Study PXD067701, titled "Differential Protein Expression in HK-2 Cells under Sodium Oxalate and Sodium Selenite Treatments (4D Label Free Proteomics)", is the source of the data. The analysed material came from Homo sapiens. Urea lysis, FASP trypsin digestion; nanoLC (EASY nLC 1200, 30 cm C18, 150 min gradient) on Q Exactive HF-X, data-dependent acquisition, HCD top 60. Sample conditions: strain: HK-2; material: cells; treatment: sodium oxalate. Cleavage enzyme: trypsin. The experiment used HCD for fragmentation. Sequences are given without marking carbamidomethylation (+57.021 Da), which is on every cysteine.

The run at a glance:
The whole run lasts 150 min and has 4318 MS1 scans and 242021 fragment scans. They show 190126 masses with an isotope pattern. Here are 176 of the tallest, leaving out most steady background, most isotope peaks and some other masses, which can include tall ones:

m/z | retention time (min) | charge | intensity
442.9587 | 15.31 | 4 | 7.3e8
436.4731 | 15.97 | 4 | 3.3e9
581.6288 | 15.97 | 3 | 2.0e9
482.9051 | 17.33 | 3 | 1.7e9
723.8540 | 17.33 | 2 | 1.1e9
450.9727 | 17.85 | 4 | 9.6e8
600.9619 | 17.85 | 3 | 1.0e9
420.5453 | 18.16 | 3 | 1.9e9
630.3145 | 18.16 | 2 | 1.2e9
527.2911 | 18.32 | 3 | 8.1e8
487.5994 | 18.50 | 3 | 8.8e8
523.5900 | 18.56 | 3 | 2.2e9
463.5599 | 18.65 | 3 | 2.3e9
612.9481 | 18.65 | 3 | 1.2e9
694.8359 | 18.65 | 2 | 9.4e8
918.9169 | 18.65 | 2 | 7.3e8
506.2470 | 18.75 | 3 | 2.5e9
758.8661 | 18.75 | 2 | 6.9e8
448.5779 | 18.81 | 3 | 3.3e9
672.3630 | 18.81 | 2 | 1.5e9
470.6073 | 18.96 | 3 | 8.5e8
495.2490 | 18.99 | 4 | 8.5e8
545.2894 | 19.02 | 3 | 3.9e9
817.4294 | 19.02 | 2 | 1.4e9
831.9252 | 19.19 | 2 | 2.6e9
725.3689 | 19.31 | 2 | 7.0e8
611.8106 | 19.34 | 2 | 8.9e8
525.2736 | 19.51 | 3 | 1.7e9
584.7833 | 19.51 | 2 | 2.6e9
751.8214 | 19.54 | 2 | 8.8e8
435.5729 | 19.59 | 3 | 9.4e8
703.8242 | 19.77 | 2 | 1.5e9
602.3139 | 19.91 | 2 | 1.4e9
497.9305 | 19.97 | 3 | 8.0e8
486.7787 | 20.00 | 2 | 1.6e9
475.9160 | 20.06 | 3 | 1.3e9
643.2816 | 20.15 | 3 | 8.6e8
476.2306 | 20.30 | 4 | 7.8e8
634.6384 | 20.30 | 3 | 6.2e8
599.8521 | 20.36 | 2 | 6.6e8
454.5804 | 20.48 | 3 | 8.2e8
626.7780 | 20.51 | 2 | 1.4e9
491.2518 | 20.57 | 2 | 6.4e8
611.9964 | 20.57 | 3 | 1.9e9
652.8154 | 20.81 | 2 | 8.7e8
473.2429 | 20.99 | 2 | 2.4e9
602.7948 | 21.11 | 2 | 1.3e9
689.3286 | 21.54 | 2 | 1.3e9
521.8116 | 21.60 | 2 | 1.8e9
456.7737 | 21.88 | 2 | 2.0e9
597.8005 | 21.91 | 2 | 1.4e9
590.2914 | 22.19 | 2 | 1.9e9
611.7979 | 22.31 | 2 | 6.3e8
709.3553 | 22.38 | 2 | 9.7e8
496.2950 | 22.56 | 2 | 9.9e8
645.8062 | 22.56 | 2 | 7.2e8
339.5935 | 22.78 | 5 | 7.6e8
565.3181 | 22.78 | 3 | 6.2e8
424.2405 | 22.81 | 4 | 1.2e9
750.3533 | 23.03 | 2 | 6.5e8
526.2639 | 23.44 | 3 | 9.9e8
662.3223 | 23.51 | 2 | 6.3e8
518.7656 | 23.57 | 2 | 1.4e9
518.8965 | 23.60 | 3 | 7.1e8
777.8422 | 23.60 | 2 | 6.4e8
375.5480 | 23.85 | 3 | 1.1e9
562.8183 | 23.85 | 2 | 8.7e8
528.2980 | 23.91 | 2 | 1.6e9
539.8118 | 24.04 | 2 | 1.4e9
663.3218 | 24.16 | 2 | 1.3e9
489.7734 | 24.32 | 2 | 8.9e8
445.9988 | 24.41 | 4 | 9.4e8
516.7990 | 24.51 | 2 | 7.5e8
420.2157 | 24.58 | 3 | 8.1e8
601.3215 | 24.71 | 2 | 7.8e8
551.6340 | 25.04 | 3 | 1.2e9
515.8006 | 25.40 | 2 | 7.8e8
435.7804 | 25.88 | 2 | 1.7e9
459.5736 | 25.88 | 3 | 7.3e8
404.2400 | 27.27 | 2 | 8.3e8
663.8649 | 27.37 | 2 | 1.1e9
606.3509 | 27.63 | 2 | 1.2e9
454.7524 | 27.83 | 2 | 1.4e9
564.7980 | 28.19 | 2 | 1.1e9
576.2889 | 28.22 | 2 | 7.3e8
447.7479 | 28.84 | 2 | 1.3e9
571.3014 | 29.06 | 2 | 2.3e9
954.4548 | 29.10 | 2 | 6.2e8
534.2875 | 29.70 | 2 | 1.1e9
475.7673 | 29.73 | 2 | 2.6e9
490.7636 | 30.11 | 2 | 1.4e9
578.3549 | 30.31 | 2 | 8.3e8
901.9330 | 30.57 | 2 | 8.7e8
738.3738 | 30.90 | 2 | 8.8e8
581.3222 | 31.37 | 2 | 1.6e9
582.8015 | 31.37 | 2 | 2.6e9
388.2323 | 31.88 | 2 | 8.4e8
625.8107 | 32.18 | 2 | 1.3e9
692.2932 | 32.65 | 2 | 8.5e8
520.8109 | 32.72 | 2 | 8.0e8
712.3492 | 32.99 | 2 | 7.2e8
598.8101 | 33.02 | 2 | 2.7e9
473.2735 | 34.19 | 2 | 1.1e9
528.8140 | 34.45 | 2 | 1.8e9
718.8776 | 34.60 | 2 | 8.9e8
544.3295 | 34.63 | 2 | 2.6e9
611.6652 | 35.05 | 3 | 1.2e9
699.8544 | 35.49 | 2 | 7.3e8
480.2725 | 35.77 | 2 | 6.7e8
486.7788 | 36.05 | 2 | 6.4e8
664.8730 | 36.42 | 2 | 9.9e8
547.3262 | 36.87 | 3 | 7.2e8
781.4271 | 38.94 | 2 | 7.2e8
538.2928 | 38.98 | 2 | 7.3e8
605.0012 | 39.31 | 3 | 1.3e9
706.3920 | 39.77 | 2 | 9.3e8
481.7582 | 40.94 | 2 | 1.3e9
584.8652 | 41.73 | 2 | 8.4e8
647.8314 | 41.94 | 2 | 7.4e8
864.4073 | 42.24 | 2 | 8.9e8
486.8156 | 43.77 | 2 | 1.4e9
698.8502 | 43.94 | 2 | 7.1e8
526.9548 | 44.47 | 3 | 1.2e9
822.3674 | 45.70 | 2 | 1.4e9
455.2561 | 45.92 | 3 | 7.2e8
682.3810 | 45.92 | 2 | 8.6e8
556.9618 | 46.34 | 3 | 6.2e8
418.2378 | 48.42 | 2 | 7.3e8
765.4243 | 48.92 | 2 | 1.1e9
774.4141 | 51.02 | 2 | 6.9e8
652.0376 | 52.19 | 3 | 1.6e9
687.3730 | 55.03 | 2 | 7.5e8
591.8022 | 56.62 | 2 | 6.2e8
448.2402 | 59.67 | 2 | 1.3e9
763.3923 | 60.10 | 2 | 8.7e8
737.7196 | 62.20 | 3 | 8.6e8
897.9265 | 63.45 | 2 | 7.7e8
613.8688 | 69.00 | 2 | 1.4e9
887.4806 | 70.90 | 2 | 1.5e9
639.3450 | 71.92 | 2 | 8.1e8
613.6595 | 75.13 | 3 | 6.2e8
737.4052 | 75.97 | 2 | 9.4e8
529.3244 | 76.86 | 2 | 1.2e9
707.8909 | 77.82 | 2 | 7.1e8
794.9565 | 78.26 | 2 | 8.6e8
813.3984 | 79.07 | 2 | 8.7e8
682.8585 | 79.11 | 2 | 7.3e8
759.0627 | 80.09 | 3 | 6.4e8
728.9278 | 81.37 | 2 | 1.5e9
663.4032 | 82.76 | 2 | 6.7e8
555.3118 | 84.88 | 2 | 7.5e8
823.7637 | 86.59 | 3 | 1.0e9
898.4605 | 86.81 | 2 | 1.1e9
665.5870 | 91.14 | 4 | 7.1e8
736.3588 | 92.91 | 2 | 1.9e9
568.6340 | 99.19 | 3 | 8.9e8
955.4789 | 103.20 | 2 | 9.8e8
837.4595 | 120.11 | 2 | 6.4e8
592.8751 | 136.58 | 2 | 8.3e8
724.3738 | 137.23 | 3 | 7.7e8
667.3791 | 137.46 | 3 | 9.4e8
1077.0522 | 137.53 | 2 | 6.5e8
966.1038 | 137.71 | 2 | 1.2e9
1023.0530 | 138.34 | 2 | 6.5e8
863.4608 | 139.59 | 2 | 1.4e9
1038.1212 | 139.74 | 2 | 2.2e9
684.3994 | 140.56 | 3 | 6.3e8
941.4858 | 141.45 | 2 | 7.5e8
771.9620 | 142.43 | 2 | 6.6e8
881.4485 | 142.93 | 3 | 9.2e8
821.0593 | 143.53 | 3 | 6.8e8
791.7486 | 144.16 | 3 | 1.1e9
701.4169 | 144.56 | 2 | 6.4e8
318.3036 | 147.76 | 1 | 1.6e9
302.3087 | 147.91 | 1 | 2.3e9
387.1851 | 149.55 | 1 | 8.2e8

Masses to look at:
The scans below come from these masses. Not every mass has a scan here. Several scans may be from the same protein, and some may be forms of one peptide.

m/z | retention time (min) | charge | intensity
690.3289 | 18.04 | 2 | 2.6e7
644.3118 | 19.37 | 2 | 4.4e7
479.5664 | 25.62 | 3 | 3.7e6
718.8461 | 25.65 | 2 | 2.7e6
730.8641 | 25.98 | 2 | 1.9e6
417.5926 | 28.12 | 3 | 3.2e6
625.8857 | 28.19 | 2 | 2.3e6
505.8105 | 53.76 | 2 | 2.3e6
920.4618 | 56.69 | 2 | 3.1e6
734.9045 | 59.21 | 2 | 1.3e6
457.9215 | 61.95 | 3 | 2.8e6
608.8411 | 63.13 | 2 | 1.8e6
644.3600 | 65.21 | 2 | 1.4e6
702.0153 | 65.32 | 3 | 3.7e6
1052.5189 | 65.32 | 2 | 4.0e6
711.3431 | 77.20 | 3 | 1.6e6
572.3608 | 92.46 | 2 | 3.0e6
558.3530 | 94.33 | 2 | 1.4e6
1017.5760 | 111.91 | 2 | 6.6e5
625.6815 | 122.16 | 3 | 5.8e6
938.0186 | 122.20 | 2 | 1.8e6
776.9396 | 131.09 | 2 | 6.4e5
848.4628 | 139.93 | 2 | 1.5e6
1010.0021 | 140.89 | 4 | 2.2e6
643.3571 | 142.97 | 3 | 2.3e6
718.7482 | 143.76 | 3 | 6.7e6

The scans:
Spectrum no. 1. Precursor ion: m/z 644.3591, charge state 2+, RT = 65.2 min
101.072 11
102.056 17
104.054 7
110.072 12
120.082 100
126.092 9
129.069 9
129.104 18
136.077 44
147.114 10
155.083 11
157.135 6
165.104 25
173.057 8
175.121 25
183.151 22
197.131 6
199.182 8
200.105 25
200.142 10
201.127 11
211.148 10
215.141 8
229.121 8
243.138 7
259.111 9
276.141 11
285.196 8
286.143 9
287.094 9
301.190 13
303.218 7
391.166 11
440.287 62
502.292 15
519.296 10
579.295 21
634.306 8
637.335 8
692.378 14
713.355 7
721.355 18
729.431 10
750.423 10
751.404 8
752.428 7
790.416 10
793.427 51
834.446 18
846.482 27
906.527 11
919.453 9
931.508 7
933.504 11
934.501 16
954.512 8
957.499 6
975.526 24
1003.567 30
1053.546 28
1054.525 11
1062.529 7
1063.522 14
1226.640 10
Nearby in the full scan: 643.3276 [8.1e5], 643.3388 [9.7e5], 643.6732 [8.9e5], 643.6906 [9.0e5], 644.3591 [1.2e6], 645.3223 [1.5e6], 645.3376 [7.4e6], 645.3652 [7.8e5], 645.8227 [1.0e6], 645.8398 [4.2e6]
Best match: AGALEGDIFIGPK - tentative, 40% / AGALEGDLFIGPK - tentative, 40% / another sequence or form - doubtful, 20%
Protein: Alpha-centractin (ACTR1A, P61163) (or a close relative)
Labelled peaks, taking the likeliest candidate: immonium F at 120.082, y8 at 846.482, b3 at 200.105, y9 at 975.526, y1-H2O at 129.104, immonium E at 102.056, y3 at 301.190, a2 at 101.072, y1 at 147.114, b2 at 129.069, int. GDI at 286.143

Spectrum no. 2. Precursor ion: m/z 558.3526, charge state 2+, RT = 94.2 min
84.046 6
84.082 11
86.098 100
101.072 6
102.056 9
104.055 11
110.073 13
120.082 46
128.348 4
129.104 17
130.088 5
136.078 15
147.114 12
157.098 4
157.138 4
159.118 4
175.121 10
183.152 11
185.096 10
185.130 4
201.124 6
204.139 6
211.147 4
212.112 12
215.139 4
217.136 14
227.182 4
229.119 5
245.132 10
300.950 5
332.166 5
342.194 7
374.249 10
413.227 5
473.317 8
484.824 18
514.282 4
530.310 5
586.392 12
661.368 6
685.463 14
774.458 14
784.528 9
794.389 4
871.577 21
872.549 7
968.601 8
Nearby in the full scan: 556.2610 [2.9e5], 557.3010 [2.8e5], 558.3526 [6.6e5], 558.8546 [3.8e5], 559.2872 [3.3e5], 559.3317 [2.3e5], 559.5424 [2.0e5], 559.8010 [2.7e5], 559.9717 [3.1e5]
Best match: FPSVVLVGLGK - confident, 99%
Protein: Cytosol aminopeptidase (LAP3, P28838)
Labelled peaks: immonium L/I at 86.098, immonium F at 120.082, y9 at 871.577, y10++ at 484.824, y1-H2O at 129.104, y7 at 685.463, a2 at 217.136, y6 at 586.392, y1 at 147.114, immonium K-NH3 at 84.082, y4 at 374.249, int. PS at 185.096, b2 at 245.132, y8 at 784.528, y5 at 473.317, y10 at 968.601, y2 at 204.139, b3 at 332.166, y1-NH3 at 130.088, b5 at 530.310, b4-H2O at 413.227, int. VG at 157.098

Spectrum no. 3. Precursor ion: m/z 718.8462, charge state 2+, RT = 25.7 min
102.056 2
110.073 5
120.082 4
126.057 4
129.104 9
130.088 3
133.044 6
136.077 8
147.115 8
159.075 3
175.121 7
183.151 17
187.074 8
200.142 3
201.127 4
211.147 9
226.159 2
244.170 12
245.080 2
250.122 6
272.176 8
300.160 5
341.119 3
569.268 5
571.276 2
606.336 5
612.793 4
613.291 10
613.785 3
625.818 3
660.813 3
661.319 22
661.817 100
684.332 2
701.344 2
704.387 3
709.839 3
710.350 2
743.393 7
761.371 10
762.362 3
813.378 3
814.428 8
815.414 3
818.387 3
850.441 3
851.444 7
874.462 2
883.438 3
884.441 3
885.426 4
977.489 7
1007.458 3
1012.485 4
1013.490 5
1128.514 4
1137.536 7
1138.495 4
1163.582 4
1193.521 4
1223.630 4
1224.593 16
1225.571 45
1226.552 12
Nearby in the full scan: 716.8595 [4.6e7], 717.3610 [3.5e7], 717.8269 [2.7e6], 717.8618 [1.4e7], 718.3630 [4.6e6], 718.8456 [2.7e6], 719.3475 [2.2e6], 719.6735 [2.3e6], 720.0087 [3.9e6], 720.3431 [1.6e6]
Best match: DALCYAHTFNPK - confident, 99%
Protein: Cytosol aminopeptidase (LAP3, P28838)
Labelled peaks: y11++ at 661.319, y2 at 244.170, y1-H2O at 129.104, y7 at 814.428, immonium Y at 136.077, b2 at 187.074, y1 at 147.115, y9 at 1137.536, y8 at 977.489, y6 at 743.393, immonium C(cam) at 133.044, b3 at 300.160, immonium H at 110.073, y5 at 606.336, y9++ at 569.268, immonium F at 120.082, b10 at 1193.521, a2 at 159.075, y10++ at 625.818, parent-H2O++ at 709.839, y1-NH3 at 130.088, y2-H2O at 226.159

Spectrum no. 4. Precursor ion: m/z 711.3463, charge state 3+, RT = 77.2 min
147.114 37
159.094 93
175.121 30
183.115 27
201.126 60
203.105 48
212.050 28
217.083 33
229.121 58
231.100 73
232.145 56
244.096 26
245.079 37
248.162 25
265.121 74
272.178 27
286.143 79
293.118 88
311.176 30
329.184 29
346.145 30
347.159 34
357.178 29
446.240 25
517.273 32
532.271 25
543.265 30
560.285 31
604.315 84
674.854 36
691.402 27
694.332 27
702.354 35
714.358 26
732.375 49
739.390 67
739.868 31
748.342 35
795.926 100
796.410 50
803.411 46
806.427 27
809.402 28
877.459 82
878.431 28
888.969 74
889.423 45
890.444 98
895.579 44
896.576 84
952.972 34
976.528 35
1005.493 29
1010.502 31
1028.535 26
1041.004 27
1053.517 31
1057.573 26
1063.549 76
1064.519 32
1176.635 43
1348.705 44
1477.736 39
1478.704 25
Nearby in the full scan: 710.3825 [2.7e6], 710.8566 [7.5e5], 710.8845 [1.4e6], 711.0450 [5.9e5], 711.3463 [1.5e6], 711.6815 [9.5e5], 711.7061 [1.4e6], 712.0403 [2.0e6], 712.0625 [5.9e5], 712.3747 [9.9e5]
Best match: EYIPTVFDNYSAQSAVDGR - confident, 99%
Protein: Rho-related GTP-binding protein RhoG (RHOG, P84095)
Labelled peaks: y9 at 890.444, b2 at 293.118, y6 at 604.315, int. AVD at 286.143, a2 at 265.121, y2 at 232.145, y7 at 732.375, y8 at 803.411, y5 at 517.273, y10 at 1053.517, y1 at 175.121, y7-H2O at 714.358, y4 at 446.240

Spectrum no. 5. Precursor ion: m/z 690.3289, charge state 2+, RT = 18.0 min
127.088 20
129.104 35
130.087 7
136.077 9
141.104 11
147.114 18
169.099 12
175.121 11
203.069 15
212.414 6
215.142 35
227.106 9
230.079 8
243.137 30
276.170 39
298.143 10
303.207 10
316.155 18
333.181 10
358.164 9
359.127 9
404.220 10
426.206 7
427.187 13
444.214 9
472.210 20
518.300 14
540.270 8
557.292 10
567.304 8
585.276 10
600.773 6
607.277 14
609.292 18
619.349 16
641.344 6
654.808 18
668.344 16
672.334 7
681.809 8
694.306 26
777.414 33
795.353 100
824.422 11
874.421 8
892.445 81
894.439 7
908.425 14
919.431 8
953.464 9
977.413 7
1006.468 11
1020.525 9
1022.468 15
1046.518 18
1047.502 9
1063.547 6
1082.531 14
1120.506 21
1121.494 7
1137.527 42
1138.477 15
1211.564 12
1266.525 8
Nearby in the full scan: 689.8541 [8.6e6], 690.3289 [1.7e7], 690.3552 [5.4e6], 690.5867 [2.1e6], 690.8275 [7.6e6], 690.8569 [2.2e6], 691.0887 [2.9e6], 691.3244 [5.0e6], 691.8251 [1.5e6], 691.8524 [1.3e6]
Best match: APEEESAYVAGEK - confident, 99%
Protein: NSFL1 cofactor p47 (NSFL1C, Q9UNZ2)
Labelled peaks: y1-H2O at 129.104, y12++ at 654.808, y1 at 147.114, y3-NH3 at 316.155, b4 at 427.187, y11 at 1211.564, b2 at 169.099, y8 at 824.422, a2 at 141.104, y3 at 333.181, b3 at 298.143, y4 at 404.220, immonium Y at 136.077, y9 at 953.464, parent-NH3++ at 681.809, y1-NH3 at 130.087

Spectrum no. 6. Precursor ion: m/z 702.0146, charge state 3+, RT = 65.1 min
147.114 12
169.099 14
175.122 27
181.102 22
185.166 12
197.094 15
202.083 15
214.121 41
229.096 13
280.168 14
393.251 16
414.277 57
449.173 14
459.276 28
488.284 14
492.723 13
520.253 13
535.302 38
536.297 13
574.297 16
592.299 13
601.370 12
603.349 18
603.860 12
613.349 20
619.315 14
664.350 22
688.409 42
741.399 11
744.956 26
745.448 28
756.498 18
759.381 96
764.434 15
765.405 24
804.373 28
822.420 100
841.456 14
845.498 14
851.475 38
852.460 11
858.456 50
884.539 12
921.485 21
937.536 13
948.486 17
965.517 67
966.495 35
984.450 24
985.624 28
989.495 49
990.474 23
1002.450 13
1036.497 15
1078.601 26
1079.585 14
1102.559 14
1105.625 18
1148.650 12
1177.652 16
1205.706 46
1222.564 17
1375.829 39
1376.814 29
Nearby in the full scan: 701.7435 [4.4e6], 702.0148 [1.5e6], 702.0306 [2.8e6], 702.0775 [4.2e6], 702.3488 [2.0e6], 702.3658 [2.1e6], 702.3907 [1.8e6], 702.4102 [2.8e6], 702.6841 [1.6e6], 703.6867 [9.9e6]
Best match: QPLSSMCPTIMVGQDGQVR - fairly confident, 90%
Protein: Glutathione hydrolase 1 proenzyme (GGT1, P19440) (or a close relative)
Labelled peaks: y7 at 759.381, y8 at 858.456, y9 at 989.495, y4 at 459.276, y1 at 175.122, b9-H2O at 984.450, y5 at 574.297, y10 at 1102.559, b9 at 1002.450

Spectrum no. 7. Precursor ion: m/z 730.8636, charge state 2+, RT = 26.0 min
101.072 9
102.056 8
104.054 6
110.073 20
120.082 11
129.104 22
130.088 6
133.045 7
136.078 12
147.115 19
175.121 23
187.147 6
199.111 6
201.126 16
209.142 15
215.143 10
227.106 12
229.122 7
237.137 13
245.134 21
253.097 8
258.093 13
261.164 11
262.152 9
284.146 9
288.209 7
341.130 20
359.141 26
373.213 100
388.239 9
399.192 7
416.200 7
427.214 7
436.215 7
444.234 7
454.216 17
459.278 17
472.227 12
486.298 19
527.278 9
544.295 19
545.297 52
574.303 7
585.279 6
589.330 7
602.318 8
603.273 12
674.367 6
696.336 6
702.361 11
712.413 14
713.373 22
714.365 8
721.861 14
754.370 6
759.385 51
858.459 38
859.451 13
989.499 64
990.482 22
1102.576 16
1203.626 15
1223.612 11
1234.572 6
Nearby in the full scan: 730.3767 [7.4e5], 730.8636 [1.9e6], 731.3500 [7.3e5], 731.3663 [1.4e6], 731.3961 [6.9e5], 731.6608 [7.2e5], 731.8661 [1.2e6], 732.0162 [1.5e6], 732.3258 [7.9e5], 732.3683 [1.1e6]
Compared with scan 6, the neutral mass is about 643.31 Da lighter. Recurring here: that scan's y1, y4, y5, y7, y8, y9 and y10. Shifted by that mass: that scan's b9 to 359.141 (b3 here).
Best match: CPTIMVGQDGQVR - confident, 99%
Protein: Glutathione hydrolase 1 proenzyme (GGT1, P19440) (or a close relative)
Labelled peaks: y9 at 989.499, y7 at 759.385, y8 at 858.459, b3 at 359.141, y1 at 175.121, b3-H2O at 341.130, y4 at 459.278, b4-H2O at 454.216, y10 at 1102.576, y11 at 1203.626, parent-H2O++ at 721.861, b2 at 258.093, b4 at 472.227, b5 at 603.273, y6 at 702.361, immonium Q at 101.072, y11++ at 602.318, a4 at 444.234, y5 at 574.303, a1 at 133.045, int. MVGQ at 416.200, immonium M at 104.054

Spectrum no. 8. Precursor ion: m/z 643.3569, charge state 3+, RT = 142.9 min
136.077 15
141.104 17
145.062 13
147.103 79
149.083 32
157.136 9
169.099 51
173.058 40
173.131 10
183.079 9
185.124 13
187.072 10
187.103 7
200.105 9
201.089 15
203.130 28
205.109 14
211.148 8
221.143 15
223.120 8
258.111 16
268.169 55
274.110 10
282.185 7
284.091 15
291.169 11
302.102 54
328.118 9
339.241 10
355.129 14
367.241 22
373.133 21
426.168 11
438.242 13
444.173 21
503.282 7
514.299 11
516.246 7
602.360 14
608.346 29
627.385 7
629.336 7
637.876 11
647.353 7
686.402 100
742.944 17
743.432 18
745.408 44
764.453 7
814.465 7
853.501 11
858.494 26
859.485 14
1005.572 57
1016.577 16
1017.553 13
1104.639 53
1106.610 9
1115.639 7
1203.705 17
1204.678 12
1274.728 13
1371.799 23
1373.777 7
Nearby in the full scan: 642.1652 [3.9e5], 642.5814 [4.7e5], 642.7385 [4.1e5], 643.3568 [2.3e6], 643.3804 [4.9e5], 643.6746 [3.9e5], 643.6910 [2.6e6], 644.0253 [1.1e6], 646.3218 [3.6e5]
Best match: DGEAALPAVVFLHGLFGSK - confident, 99%
Protein: sn-1-specific diacylglycerol lipase ABHD11 (ABHD11, Q8NFV4)
Labelled peaks: y13++ at 686.402, y9 at 1005.572, int. PAV at 268.169, b3 at 302.102, y10 at 1104.639, int. PA at 169.099, y7 at 745.408, b2 at 173.058, y6 at 608.346, y8 at 858.494, y13 at 1371.799, int. PAVV at 367.241, b4 at 373.133, b5 at 444.173, y14++ at 742.944, y11 at 1203.705, int. PA-CO at 141.104, int. GEA at 258.111, b3-H2O at 284.091, int. EA at 201.089, y11++ at 602.360, b4-H2O at 355.129, y12 at 1274.728, y4 at 438.242, a2 at 145.062, y3 at 291.169, y12++ at 637.876, b5-H2O at 426.168, a3 at 274.110, int. EA-H2O at 183.079, int. LP at 211.148, int. ALP at 282.185, y9++ at 503.282

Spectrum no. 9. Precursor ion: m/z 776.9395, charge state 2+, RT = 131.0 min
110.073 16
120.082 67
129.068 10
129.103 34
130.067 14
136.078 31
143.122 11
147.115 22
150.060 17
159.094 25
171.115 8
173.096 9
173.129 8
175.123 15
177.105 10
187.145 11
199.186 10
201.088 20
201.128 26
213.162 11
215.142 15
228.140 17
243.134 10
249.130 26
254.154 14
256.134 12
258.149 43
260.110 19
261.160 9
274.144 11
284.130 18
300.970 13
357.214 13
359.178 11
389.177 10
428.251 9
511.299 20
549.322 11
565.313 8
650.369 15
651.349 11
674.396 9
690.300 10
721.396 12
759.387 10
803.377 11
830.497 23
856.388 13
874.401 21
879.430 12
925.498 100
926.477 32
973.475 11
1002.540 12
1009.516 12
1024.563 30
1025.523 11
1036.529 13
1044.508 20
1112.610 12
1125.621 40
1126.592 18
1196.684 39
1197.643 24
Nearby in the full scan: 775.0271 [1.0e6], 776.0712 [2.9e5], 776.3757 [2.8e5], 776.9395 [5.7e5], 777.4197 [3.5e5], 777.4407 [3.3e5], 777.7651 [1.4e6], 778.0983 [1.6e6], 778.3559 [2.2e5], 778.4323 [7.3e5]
Best match: SGIVATVFGATGFLGR - confident, 99%
Protein: NADH dehydrogenase [ubiquinone] 1 alpha subcomplex subunit 9, mitochondrial (NDUFA9, Q16795)
Labelled peaks: y9 at 925.498, immonium F at 120.082, b3 at 258.149, y11 at 1125.621, y10 at 1024.563, b6-H2O at 511.299, y6 at 650.369, y1 at 175.123, b4 at 357.214, y7 at 721.396, y5 at 549.322, b5 at 428.251

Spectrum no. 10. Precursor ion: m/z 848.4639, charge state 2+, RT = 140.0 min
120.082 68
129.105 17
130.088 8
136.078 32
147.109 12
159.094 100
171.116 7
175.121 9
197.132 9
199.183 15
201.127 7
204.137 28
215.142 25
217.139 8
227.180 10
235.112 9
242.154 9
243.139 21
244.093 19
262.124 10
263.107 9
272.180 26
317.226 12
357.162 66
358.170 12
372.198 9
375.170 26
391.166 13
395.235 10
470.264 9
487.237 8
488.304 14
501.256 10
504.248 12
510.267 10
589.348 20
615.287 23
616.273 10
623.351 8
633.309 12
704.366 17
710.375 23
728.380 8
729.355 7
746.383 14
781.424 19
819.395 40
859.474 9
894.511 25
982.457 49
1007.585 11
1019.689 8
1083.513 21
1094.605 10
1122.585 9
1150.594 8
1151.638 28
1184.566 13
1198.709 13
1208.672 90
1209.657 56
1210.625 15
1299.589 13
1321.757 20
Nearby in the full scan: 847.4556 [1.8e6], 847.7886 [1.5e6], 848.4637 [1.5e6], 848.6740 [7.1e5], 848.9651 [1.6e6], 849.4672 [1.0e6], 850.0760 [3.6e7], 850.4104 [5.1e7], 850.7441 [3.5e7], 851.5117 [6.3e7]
Best match: STWIGGSILASLDTFK - confident, 99%
Protein: Alpha-centractin (ACTR1A, P61163) (or a close relative)
Labelled peaks: immonium W at 159.094, y12 at 1208.672, immonium F at 120.082, b3-H2O at 357.162, y11 at 1151.638, b3 at 375.170, y8 at 894.511, y6 at 710.375, y13 at 1321.757, y7 at 781.424, y1-H2O at 129.105, int. IL-CO at 199.183, y9 at 1007.585, y4 at 510.267, y10 at 1094.605, y3 at 395.235, int. IL at 227.180, y5 at 623.351, y1-NH3 at 130.088, int. SI at 201.127, int. IG at 171.116

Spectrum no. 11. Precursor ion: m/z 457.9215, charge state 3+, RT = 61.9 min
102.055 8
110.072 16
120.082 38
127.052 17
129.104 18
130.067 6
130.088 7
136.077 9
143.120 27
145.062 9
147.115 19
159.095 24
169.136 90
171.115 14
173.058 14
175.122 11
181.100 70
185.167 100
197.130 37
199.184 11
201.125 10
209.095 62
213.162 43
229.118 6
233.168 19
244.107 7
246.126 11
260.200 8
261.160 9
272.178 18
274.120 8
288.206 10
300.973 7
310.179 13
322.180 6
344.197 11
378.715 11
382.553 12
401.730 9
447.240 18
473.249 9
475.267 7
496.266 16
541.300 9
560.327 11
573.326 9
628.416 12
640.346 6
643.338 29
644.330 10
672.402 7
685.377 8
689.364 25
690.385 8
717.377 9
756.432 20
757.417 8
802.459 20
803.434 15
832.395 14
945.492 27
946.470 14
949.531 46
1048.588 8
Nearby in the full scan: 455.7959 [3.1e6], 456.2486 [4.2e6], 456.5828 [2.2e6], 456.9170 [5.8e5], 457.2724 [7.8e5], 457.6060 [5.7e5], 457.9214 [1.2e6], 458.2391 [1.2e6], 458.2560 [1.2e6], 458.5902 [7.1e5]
Best match: EPPVFLEIHYK - confident, 99%
Protein: Cytosol aminopeptidase (LAP3, P28838)
Labelled peaks: b2-H2O at 209.095, y7 at 949.531, immonium F at 120.082, y5 at 689.364, y6 at 802.459, y1 at 147.115, y3 at 447.240, y1-H2O at 129.104, immonium H at 110.072, y2 at 310.179, y9+++ at 382.553, y4 at 560.327, y6++ at 401.730, y9++ at 573.326, immonium Y at 136.077, a1 at 102.055, y8 at 1048.588, y1-NH3 at 130.088, y7++ at 475.267

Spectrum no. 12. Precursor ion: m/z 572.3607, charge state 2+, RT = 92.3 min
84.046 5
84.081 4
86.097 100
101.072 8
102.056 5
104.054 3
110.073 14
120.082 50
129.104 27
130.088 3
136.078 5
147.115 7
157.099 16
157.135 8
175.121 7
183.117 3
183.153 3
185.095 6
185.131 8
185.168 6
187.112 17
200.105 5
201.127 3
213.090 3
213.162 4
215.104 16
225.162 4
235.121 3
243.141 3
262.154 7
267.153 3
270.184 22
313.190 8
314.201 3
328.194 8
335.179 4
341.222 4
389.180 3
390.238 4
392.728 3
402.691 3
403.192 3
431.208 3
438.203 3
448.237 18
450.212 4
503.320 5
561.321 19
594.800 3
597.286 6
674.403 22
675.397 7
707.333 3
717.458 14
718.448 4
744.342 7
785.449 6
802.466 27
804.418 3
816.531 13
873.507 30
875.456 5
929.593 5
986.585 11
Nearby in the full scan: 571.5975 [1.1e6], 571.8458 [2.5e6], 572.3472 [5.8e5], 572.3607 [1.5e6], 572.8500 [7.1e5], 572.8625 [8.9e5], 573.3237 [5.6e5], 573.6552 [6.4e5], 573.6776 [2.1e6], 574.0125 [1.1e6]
Best match: DVIVTIITAAK - fairly confident, 90%
Protein: Sister chromatid cohesion protein PDS5 homolog A (PDS5A, Q29RF7)
Labelled peaks: immonium L/I at 86.097, y1-H2O at 129.104, a2 at 187.112, b2 at 215.104, y7 at 717.458, y8 at 816.531, b3 at 328.194, y1 at 147.115, y5 at 503.320, y9 at 929.593, immonium K-NH3 at 84.081, y4 at 390.238, y1-NH3 at 130.088, y2-NH3 at 201.127

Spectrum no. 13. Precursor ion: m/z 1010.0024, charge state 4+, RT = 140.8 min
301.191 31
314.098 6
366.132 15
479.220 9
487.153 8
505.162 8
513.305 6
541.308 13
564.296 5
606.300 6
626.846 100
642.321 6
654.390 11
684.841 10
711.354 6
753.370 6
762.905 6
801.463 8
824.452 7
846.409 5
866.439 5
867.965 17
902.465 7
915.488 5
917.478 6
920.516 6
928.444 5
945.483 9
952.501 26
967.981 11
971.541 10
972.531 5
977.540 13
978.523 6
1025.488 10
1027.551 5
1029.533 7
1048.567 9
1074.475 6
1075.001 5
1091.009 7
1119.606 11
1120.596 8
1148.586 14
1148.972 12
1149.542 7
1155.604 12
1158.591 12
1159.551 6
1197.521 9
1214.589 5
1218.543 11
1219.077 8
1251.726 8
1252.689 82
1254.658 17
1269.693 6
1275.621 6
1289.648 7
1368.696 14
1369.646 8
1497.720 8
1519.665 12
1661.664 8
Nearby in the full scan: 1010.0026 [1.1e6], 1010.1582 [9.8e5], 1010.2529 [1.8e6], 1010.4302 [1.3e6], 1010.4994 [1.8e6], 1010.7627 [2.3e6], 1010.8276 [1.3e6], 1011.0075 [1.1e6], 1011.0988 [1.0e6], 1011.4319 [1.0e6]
Best match: SPVSGILFNNEMDDFSSPSITNEFGVPPSPANFIQPGK - fairly confident, 90%
Protein: Glutathione hydrolase 1 proenzyme (GGT1, P19440)
Labelled peaks: y12++ at 626.846, y12 at 1252.689, y3 at 301.191, b6 at 541.308, y11 at 1155.604, b11 at 1158.591, b14 at 1519.665, b7 at 654.390, y9 at 971.541, b8 at 801.463, b10 at 1029.533, b12 at 1289.648, a6 at 513.305, int. PSITNE at 642.321, b9 at 915.488

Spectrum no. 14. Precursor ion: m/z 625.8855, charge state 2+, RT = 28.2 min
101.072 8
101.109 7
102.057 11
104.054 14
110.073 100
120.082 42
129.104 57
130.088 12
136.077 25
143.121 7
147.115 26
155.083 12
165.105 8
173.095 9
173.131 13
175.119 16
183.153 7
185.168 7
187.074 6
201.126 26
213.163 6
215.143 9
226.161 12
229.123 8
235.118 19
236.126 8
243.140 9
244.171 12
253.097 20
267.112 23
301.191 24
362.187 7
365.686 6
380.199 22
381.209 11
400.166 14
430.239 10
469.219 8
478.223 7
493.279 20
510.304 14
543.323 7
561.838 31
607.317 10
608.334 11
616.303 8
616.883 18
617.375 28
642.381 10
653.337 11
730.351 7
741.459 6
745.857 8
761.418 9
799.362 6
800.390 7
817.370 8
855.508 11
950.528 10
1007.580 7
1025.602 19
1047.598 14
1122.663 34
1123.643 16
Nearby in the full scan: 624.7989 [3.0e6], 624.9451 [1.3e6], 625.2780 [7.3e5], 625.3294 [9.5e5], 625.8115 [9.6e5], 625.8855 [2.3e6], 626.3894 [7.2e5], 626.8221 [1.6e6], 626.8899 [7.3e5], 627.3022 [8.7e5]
Best match: KPGLNVVLEGPK - confident, 99%
Protein: Probable rRNA-processing protein EBP2 (EBNA1BP2, Q99848)
Labelled peaks: y1-H2O at 129.104, y11 at 1122.663, y11++ at 561.838, parent-NH3++ at 617.375, y1 at 147.115, y3 at 301.191, b5-NH3 at 493.279, y10 at 1025.602, parent-H2O++ at 616.883, b5 at 510.304, y2 at 244.171, y1-NH3 at 130.088, b2 at 226.161, immonium E at 102.057, y8 at 855.508, y4 at 430.239, y6 at 642.381, b10 at 1007.580, y5 at 543.323, a1 at 101.109, y7 at 741.459

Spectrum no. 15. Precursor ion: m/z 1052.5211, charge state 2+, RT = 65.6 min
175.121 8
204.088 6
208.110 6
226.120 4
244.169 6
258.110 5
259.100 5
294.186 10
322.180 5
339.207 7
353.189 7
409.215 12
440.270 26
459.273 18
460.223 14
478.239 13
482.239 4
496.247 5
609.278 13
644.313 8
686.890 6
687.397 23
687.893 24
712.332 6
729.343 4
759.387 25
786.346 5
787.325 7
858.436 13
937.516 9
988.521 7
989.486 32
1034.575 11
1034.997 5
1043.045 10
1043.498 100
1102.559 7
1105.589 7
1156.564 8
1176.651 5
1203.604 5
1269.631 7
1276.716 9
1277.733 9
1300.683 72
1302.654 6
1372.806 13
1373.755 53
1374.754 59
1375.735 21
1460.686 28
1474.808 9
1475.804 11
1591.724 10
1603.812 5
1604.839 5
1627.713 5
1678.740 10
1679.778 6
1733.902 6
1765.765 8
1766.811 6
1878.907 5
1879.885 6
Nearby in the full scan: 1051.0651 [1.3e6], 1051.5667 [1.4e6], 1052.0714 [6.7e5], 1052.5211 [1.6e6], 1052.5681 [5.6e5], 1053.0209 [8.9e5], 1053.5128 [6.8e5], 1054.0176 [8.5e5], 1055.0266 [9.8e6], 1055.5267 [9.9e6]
The same neutral mass as scan 6, in a different charge state and at about the same time. Shared peaks include that scan's y1, y4, y7, y8, y9 and y10.
Best match: QPLSSMCPTIMVGQDGQVR - confident, 99%
Protein: Glutathione hydrolase 1 proenzyme (GGT1, P19440) (or a close relative)
Labelled peaks: parent-H2O++ at 1043.498, y12 at 1300.683, y9 at 989.486, y13 at 1460.686, y7 at 759.387, y4 at 459.273, y8 at 858.436, b4-NH3 at 409.215, y15 at 1678.740, y14 at 1591.724, y1 at 175.121, b6 at 644.313, b3 at 339.207, y10 at 1102.559, b7-NH3 at 787.325, b2-H2O at 208.110, b15-H2O at 1627.713, y17 at 1878.907, b3-NH3 at 322.180, y11 at 1203.604, b5-NH3 at 496.247, b7-H2O at 786.346, b2 at 226.120

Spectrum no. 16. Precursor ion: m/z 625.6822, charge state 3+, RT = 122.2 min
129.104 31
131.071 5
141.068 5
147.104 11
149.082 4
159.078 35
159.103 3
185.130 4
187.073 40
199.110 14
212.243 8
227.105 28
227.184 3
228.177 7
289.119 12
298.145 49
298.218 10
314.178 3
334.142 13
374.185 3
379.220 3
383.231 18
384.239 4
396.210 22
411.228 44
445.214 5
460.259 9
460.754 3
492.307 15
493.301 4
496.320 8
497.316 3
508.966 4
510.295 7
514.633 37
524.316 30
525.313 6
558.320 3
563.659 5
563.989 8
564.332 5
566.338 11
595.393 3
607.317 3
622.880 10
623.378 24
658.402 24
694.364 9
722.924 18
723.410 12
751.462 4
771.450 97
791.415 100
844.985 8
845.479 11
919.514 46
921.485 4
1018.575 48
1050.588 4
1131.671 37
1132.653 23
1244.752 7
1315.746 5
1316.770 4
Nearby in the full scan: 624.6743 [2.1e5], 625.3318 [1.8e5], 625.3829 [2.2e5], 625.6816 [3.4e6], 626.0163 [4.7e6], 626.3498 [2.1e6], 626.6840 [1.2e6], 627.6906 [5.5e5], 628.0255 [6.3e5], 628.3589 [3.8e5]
Best match: DAFPEAIIVKPSDIFGR - confident, 99%
Protein: NADH dehydrogenase [ubiquinone] 1 alpha subcomplex subunit 9, mitochondrial (NDUFA9, Q16795)
Labelled peaks: y7 at 791.415, y14++ at 771.450, int. PEA at 298.145, y9 at 1018.575, y8 at 919.514, int. PEAI at 411.228, b2 at 187.073, y14+++ at 514.633, y10 at 1131.671, a2 at 159.078, int. PEAII at 524.316, int. PE at 227.105, y12++ at 658.402, y7++ at 396.210, y13++ at 722.924, y4 at 492.307, int. PE-CO at 199.110, b3 at 334.142, y10++ at 566.338, y15++ 13C at 845.479, y11++ at 622.880, int. AII at 298.218, y6 at 694.364, y8++ at 460.259, y15++ at 844.985, y15+++ 13C at 563.989, y11 at 1244.752, y15+++ at 563.659, int. AFPE at 445.214, int. AI at 185.130, int. EAI at 314.178, y5 at 607.317, y3 at 379.220

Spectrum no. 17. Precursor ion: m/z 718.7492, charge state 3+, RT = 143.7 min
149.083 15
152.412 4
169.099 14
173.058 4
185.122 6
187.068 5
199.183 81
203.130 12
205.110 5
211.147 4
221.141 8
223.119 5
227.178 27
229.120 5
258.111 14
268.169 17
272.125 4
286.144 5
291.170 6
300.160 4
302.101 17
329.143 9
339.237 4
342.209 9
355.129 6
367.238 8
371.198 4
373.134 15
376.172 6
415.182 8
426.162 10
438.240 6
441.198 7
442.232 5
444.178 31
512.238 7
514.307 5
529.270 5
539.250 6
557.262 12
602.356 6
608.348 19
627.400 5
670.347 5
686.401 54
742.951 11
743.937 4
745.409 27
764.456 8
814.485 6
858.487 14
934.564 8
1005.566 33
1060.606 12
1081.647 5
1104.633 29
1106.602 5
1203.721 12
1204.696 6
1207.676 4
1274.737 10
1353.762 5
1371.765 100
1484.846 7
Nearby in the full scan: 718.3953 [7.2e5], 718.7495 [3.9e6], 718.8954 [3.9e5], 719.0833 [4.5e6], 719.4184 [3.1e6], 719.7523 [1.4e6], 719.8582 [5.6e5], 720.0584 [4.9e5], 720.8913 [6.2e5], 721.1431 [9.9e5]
Relative to scan 8, this peptide measures about 226.18 Da heavier. The peaks in common include that scan's y7, y8, y9, y10, y11++, y12, y13++ and y14++. Shifted by that mass: scan 8's b5 to 670.347 (b7 here).
Best match: LLDGEAALPAVVFLHGLFGSK - confident, 99%
Protein: sn-1-specific diacylglycerol lipase ABHD11 (ABHD11, Q8NFV4)
Labelled peaks: a2 at 199.183, y13++ at 686.401, y9 at 1005.566, y10 at 1104.633, y7 at 745.409, b2 at 227.178, y6 at 608.348, int. PAV at 268.169, int. DGE at 302.101, y8 at 858.487, int. PA at 169.099, int. GEA at 258.111, y14++ at 742.951, y12 at 1274.737, b3 at 342.209, int. PAVV at 367.238, y3 at 291.170, y4 at 438.240, y11++ at 602.356, int. LD at 229.120, int. PAVVF at 514.307, b7 at 670.347, int. LDG at 286.144, int. DG at 173.058, int. EAA at 272.125, int. LP at 211.147

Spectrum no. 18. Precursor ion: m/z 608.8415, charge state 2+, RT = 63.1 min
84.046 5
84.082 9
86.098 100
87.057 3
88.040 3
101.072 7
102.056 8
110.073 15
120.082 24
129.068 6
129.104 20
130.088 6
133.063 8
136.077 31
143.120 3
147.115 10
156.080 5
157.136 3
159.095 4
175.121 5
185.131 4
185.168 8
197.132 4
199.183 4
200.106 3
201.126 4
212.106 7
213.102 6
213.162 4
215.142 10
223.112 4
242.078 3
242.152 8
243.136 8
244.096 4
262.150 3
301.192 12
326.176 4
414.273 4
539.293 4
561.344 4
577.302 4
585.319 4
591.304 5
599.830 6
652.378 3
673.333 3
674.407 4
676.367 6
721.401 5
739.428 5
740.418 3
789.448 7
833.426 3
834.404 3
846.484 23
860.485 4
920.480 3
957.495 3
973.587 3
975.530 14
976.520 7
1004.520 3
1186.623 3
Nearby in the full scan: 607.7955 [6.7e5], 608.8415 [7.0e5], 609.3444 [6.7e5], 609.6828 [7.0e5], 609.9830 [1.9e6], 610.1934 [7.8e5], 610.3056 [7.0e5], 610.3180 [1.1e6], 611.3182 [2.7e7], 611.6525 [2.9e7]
Best match: GALEGDIFIGPK - tentative, 50% / GALEGDLFIGPK - tentative, 50%
Protein: Alpha-centractin (ACTR1A, P61163) (or a close relative)
Labelled peaks, taking the likeliest candidate: immonium L/I at 86.098, immonium F at 120.082, y8 at 846.484, y1-H2O at 129.104, y9 at 975.530, y3 at 301.192, y1 at 147.115, int. LE-CO at 215.142, immonium K-NH3 at 84.082, b3 at 242.152, int. LE at 243.136, immonium E at 102.056, a2 at 101.072, y7 at 789.448, parent-H2O++ at 599.830, b2 at 129.068, y1-NH3 at 130.088, immonium E-H2O at 84.046, y5 at 561.344, int. AL at 185.131, y4 at 414.273, y9-H2O at 957.495, immonium D at 88.040, int. AL-CO at 157.136

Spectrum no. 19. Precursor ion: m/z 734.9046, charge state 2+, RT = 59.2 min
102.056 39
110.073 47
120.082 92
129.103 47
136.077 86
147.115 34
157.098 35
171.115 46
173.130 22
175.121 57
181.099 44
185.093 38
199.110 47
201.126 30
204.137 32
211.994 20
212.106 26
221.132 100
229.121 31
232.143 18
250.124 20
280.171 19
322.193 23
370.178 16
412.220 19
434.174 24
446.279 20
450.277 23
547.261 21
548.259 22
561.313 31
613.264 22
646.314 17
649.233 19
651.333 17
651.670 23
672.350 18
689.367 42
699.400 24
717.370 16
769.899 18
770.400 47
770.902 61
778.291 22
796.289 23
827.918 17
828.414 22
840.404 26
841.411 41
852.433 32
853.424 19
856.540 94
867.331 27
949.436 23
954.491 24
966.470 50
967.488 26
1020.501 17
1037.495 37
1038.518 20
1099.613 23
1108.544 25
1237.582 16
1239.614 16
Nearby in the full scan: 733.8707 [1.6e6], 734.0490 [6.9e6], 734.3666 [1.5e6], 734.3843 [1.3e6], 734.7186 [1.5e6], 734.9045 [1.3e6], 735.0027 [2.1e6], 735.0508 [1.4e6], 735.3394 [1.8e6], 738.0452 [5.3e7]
Best match: SPNANEPPLVFVGK - fairly confident, 85% / another sequence or form - doubtful, 15%
Protein: Cytosol aminopeptidase (LAP3, P28838)
Labelled peaks: y8 at 856.540, immonium F at 120.082, y1-H2O at 129.103, immonium E at 102.056, b2 at 185.093, a2 at 157.098, y1 at 147.115, y2 at 204.137, y4 at 450.277, b6 at 613.264, b4 at 370.178

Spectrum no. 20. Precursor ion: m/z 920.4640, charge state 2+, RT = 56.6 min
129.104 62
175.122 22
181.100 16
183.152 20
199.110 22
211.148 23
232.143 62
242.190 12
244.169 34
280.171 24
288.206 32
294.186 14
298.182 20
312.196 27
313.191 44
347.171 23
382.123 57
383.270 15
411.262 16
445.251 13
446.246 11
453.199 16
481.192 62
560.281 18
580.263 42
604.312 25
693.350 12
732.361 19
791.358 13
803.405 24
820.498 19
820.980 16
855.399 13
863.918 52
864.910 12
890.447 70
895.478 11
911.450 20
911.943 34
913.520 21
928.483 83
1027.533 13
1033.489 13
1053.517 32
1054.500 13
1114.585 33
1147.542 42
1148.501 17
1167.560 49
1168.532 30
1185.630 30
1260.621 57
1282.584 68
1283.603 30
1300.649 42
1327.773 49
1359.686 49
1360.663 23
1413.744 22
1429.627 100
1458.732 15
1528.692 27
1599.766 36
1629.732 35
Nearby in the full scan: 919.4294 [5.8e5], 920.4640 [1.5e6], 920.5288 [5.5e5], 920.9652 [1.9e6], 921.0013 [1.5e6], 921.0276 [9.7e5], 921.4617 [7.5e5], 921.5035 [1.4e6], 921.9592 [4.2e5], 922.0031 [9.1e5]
Relative to scan 4, the neutral mass is about 292.10 Da lighter. Shared peaks include scan 4's y1, y2, y4, y6, y7, y8, y9 and y10.
Best match: IPTVFDNYSAQSAVDGR - confident, 99%
Protein: Rho-related GTP-binding protein RhoG (RHOG, P84095)
Labelled peaks: y13 at 1429.627, y9 at 890.447, y12 at 1282.584, y2 at 232.143, y16++ at 863.918, y11 at 1167.560, y15 at 1629.732, parent-NH3++ at 911.943, y10 at 1053.517, b3 at 312.196, y14 at 1528.692, y6 at 604.312, y8 at 803.405, int. PTV-H2O at 280.171, y3 at 347.171, b2 at 211.148, y1 at 175.122, parent-H2O++ at 911.450, a2 at 183.152, int. PTV at 298.182, y7 at 732.361, int. PTVFD at 560.281, b4 at 411.262, a4 at 383.270, b3-H2O at 294.186, y16-NH3++ at 855.399, int. PTVF at 445.251, y4 at 446.246

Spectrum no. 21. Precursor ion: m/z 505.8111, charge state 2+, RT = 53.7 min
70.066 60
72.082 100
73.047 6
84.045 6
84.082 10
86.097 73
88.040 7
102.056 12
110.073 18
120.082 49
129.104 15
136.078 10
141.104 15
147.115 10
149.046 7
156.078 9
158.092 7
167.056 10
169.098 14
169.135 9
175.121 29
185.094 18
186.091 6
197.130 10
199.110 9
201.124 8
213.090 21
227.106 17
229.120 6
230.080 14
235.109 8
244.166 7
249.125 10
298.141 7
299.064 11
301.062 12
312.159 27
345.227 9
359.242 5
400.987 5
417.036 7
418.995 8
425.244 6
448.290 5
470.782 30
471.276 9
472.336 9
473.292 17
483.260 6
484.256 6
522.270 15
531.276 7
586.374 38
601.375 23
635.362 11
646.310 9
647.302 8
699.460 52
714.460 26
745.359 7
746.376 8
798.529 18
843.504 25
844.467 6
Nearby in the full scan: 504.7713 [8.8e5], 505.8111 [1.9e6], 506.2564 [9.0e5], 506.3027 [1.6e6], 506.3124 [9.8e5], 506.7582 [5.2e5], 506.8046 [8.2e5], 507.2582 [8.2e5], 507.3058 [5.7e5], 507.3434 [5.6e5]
Best match: (pyro)-QTVVQLALR - fairly confident, 90%
Protein: Putative pre-mRNA-splicing factor ATP-dependent RNA helicase DHX32 (DHX32, Q7L7V1)
Labelled peaks: immonium V at 72.082, immonium L/I at 86.097, y6 at 699.460, y1 at 175.121, b3 at 312.159, b2 at 213.090, a2 at 185.094, y7 at 798.529, y1-NH3 at 158.092, a1 at 84.045, y3 at 359.242

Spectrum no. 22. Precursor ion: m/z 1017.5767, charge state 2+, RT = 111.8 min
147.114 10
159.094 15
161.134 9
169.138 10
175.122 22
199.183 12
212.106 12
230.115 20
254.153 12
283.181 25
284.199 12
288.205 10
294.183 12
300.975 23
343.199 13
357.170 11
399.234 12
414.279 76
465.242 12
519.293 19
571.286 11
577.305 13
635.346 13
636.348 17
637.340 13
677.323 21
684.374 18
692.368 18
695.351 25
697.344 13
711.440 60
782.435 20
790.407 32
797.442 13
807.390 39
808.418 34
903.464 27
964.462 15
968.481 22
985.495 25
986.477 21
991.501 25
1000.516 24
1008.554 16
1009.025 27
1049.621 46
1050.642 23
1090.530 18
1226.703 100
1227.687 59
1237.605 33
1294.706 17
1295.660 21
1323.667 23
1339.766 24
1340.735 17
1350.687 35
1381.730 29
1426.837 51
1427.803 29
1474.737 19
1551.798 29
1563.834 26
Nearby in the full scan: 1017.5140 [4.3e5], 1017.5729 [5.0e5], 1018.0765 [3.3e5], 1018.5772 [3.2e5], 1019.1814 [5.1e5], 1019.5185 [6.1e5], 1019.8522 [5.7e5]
Best match: TQLQHSLPLLLICDNLR - confident, 99%
Protein: rRNA methyltransferase 3, mitochondrial (MRM3, Q9HC36)
Labelled peaks: y10 at 1226.703, b11-NH3 at 1227.687, y12 at 1426.837, b7 at 808.418, b7-H2O at 790.407, y7 at 903.464, b6 at 695.351, y11 at 1339.766, y1 at 175.122, y13++ at 782.435, b2 at 230.115, parent-H2O++ at 1008.554, b3 at 343.199, b2-H2O at 212.106, y2 at 288.205

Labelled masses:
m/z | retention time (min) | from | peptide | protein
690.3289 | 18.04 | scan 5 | APEEESAYVAGEK | NSFL1C
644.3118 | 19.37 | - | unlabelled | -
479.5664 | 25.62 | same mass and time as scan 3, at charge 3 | DALCYAHTFNPK | LAP3
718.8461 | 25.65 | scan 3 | DALCYAHTFNPK | LAP3
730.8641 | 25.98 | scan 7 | CPTIMVGQDGQVR | GGT1 (or a close relative)
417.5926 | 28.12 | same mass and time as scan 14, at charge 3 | KPGLNVVLEGPK | EBNA1BP2
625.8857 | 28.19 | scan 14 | KPGLNVVLEGPK | EBNA1BP2
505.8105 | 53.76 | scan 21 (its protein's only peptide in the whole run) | (pyro)-QTVVQLALR | DHX32 (rests on one peptide)
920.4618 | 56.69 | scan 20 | IPTVFDNYSAQSAVDGR | RHOG
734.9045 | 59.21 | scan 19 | SPNANEPPLVFVGK | LAP3
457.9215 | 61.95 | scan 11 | EPPVFLEIHYK | LAP3
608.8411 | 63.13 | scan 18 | GALEGDIFIGPK (I or L uncertain) | ACTR1A (or a close relative)
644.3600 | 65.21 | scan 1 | AGALEGDIFIGPK (I or L uncertain) | ACTR1A (or a close relative)
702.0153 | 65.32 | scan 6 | QPLSSMCPTIMVGQDGQVR | GGT1 (or a close relative)
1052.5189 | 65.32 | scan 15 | QPLSSMCPTIMVGQDGQVR | GGT1 (or a close relative)
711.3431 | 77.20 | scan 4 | EYIPTVFDNYSAQSAVDGR | RHOG
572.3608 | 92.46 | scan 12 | DVIVTIITAAK | PDS5A
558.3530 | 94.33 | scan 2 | FPSVVLVGLGK | LAP3
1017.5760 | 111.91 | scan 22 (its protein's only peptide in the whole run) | TQLQHSLPLLLICDNLR | MRM3 (rests on one peptide)
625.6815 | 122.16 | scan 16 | DAFPEAIIVKPSDIFGR | NDUFA9
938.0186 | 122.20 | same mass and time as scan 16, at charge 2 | DAFPEAIIVKPSDIFGR | NDUFA9
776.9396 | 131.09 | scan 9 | SGIVATVFGATGFLGR | NDUFA9
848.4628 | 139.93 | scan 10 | STWIGGSILASLDTFK | ACTR1A (or a close relative)
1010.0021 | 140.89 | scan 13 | SPVSGILFNNEMDDFSSPSITNEFGVPPSPANFIQPGK | GGT1
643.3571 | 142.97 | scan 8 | DGEAALPAVVFLHGLFGSK | ABHD11
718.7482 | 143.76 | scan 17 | LLDGEAALPAVVFLHGLFGSK | ABHD11

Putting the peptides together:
- Scans 1, 10 and 18: 3 peptides of Alpha-centractin (ACTR1A, P61163). These scans cover residues 49-61 and 339-354 of its 376 residues. Each could also come from a close relative.
- Scans 2, 3, 11 and 19: 4 peptides of Cytosol aminopeptidase (LAP3, P28838). These scans cover residues 93-103, 257-267, 269-282 and 373-384 of its 519 residues.
- Scans 4 and 20: 2 peptides of Rho-related GTP-binding protein RhoG (RHOG, P84095). These scans cover residues 31-49 of its 191 residues.
- Scans 6, 7, 13 and 15: 3 peptides of Glutathione hydrolase 1 proenzyme (GGT1, P19440). These scans cover residues 410-466 of its 569 residues. 2 of the peptides could also come from a close relative.
- Scans 8 and 17: 2 peptides of sn-1-specific diacylglycerol lipase ABHD11 (ABHD11, Q8NFV4). These scans cover residues 50-70 of its 306 residues.
- Scans 9 and 16: 2 peptides of NADH dehydrogenase [ubiquinone] 1 alpha subcomplex subunit 9, mitochondrial (NDUFA9, Q16795). These scans cover residues 52-67 and 193-209 of its 377 residues.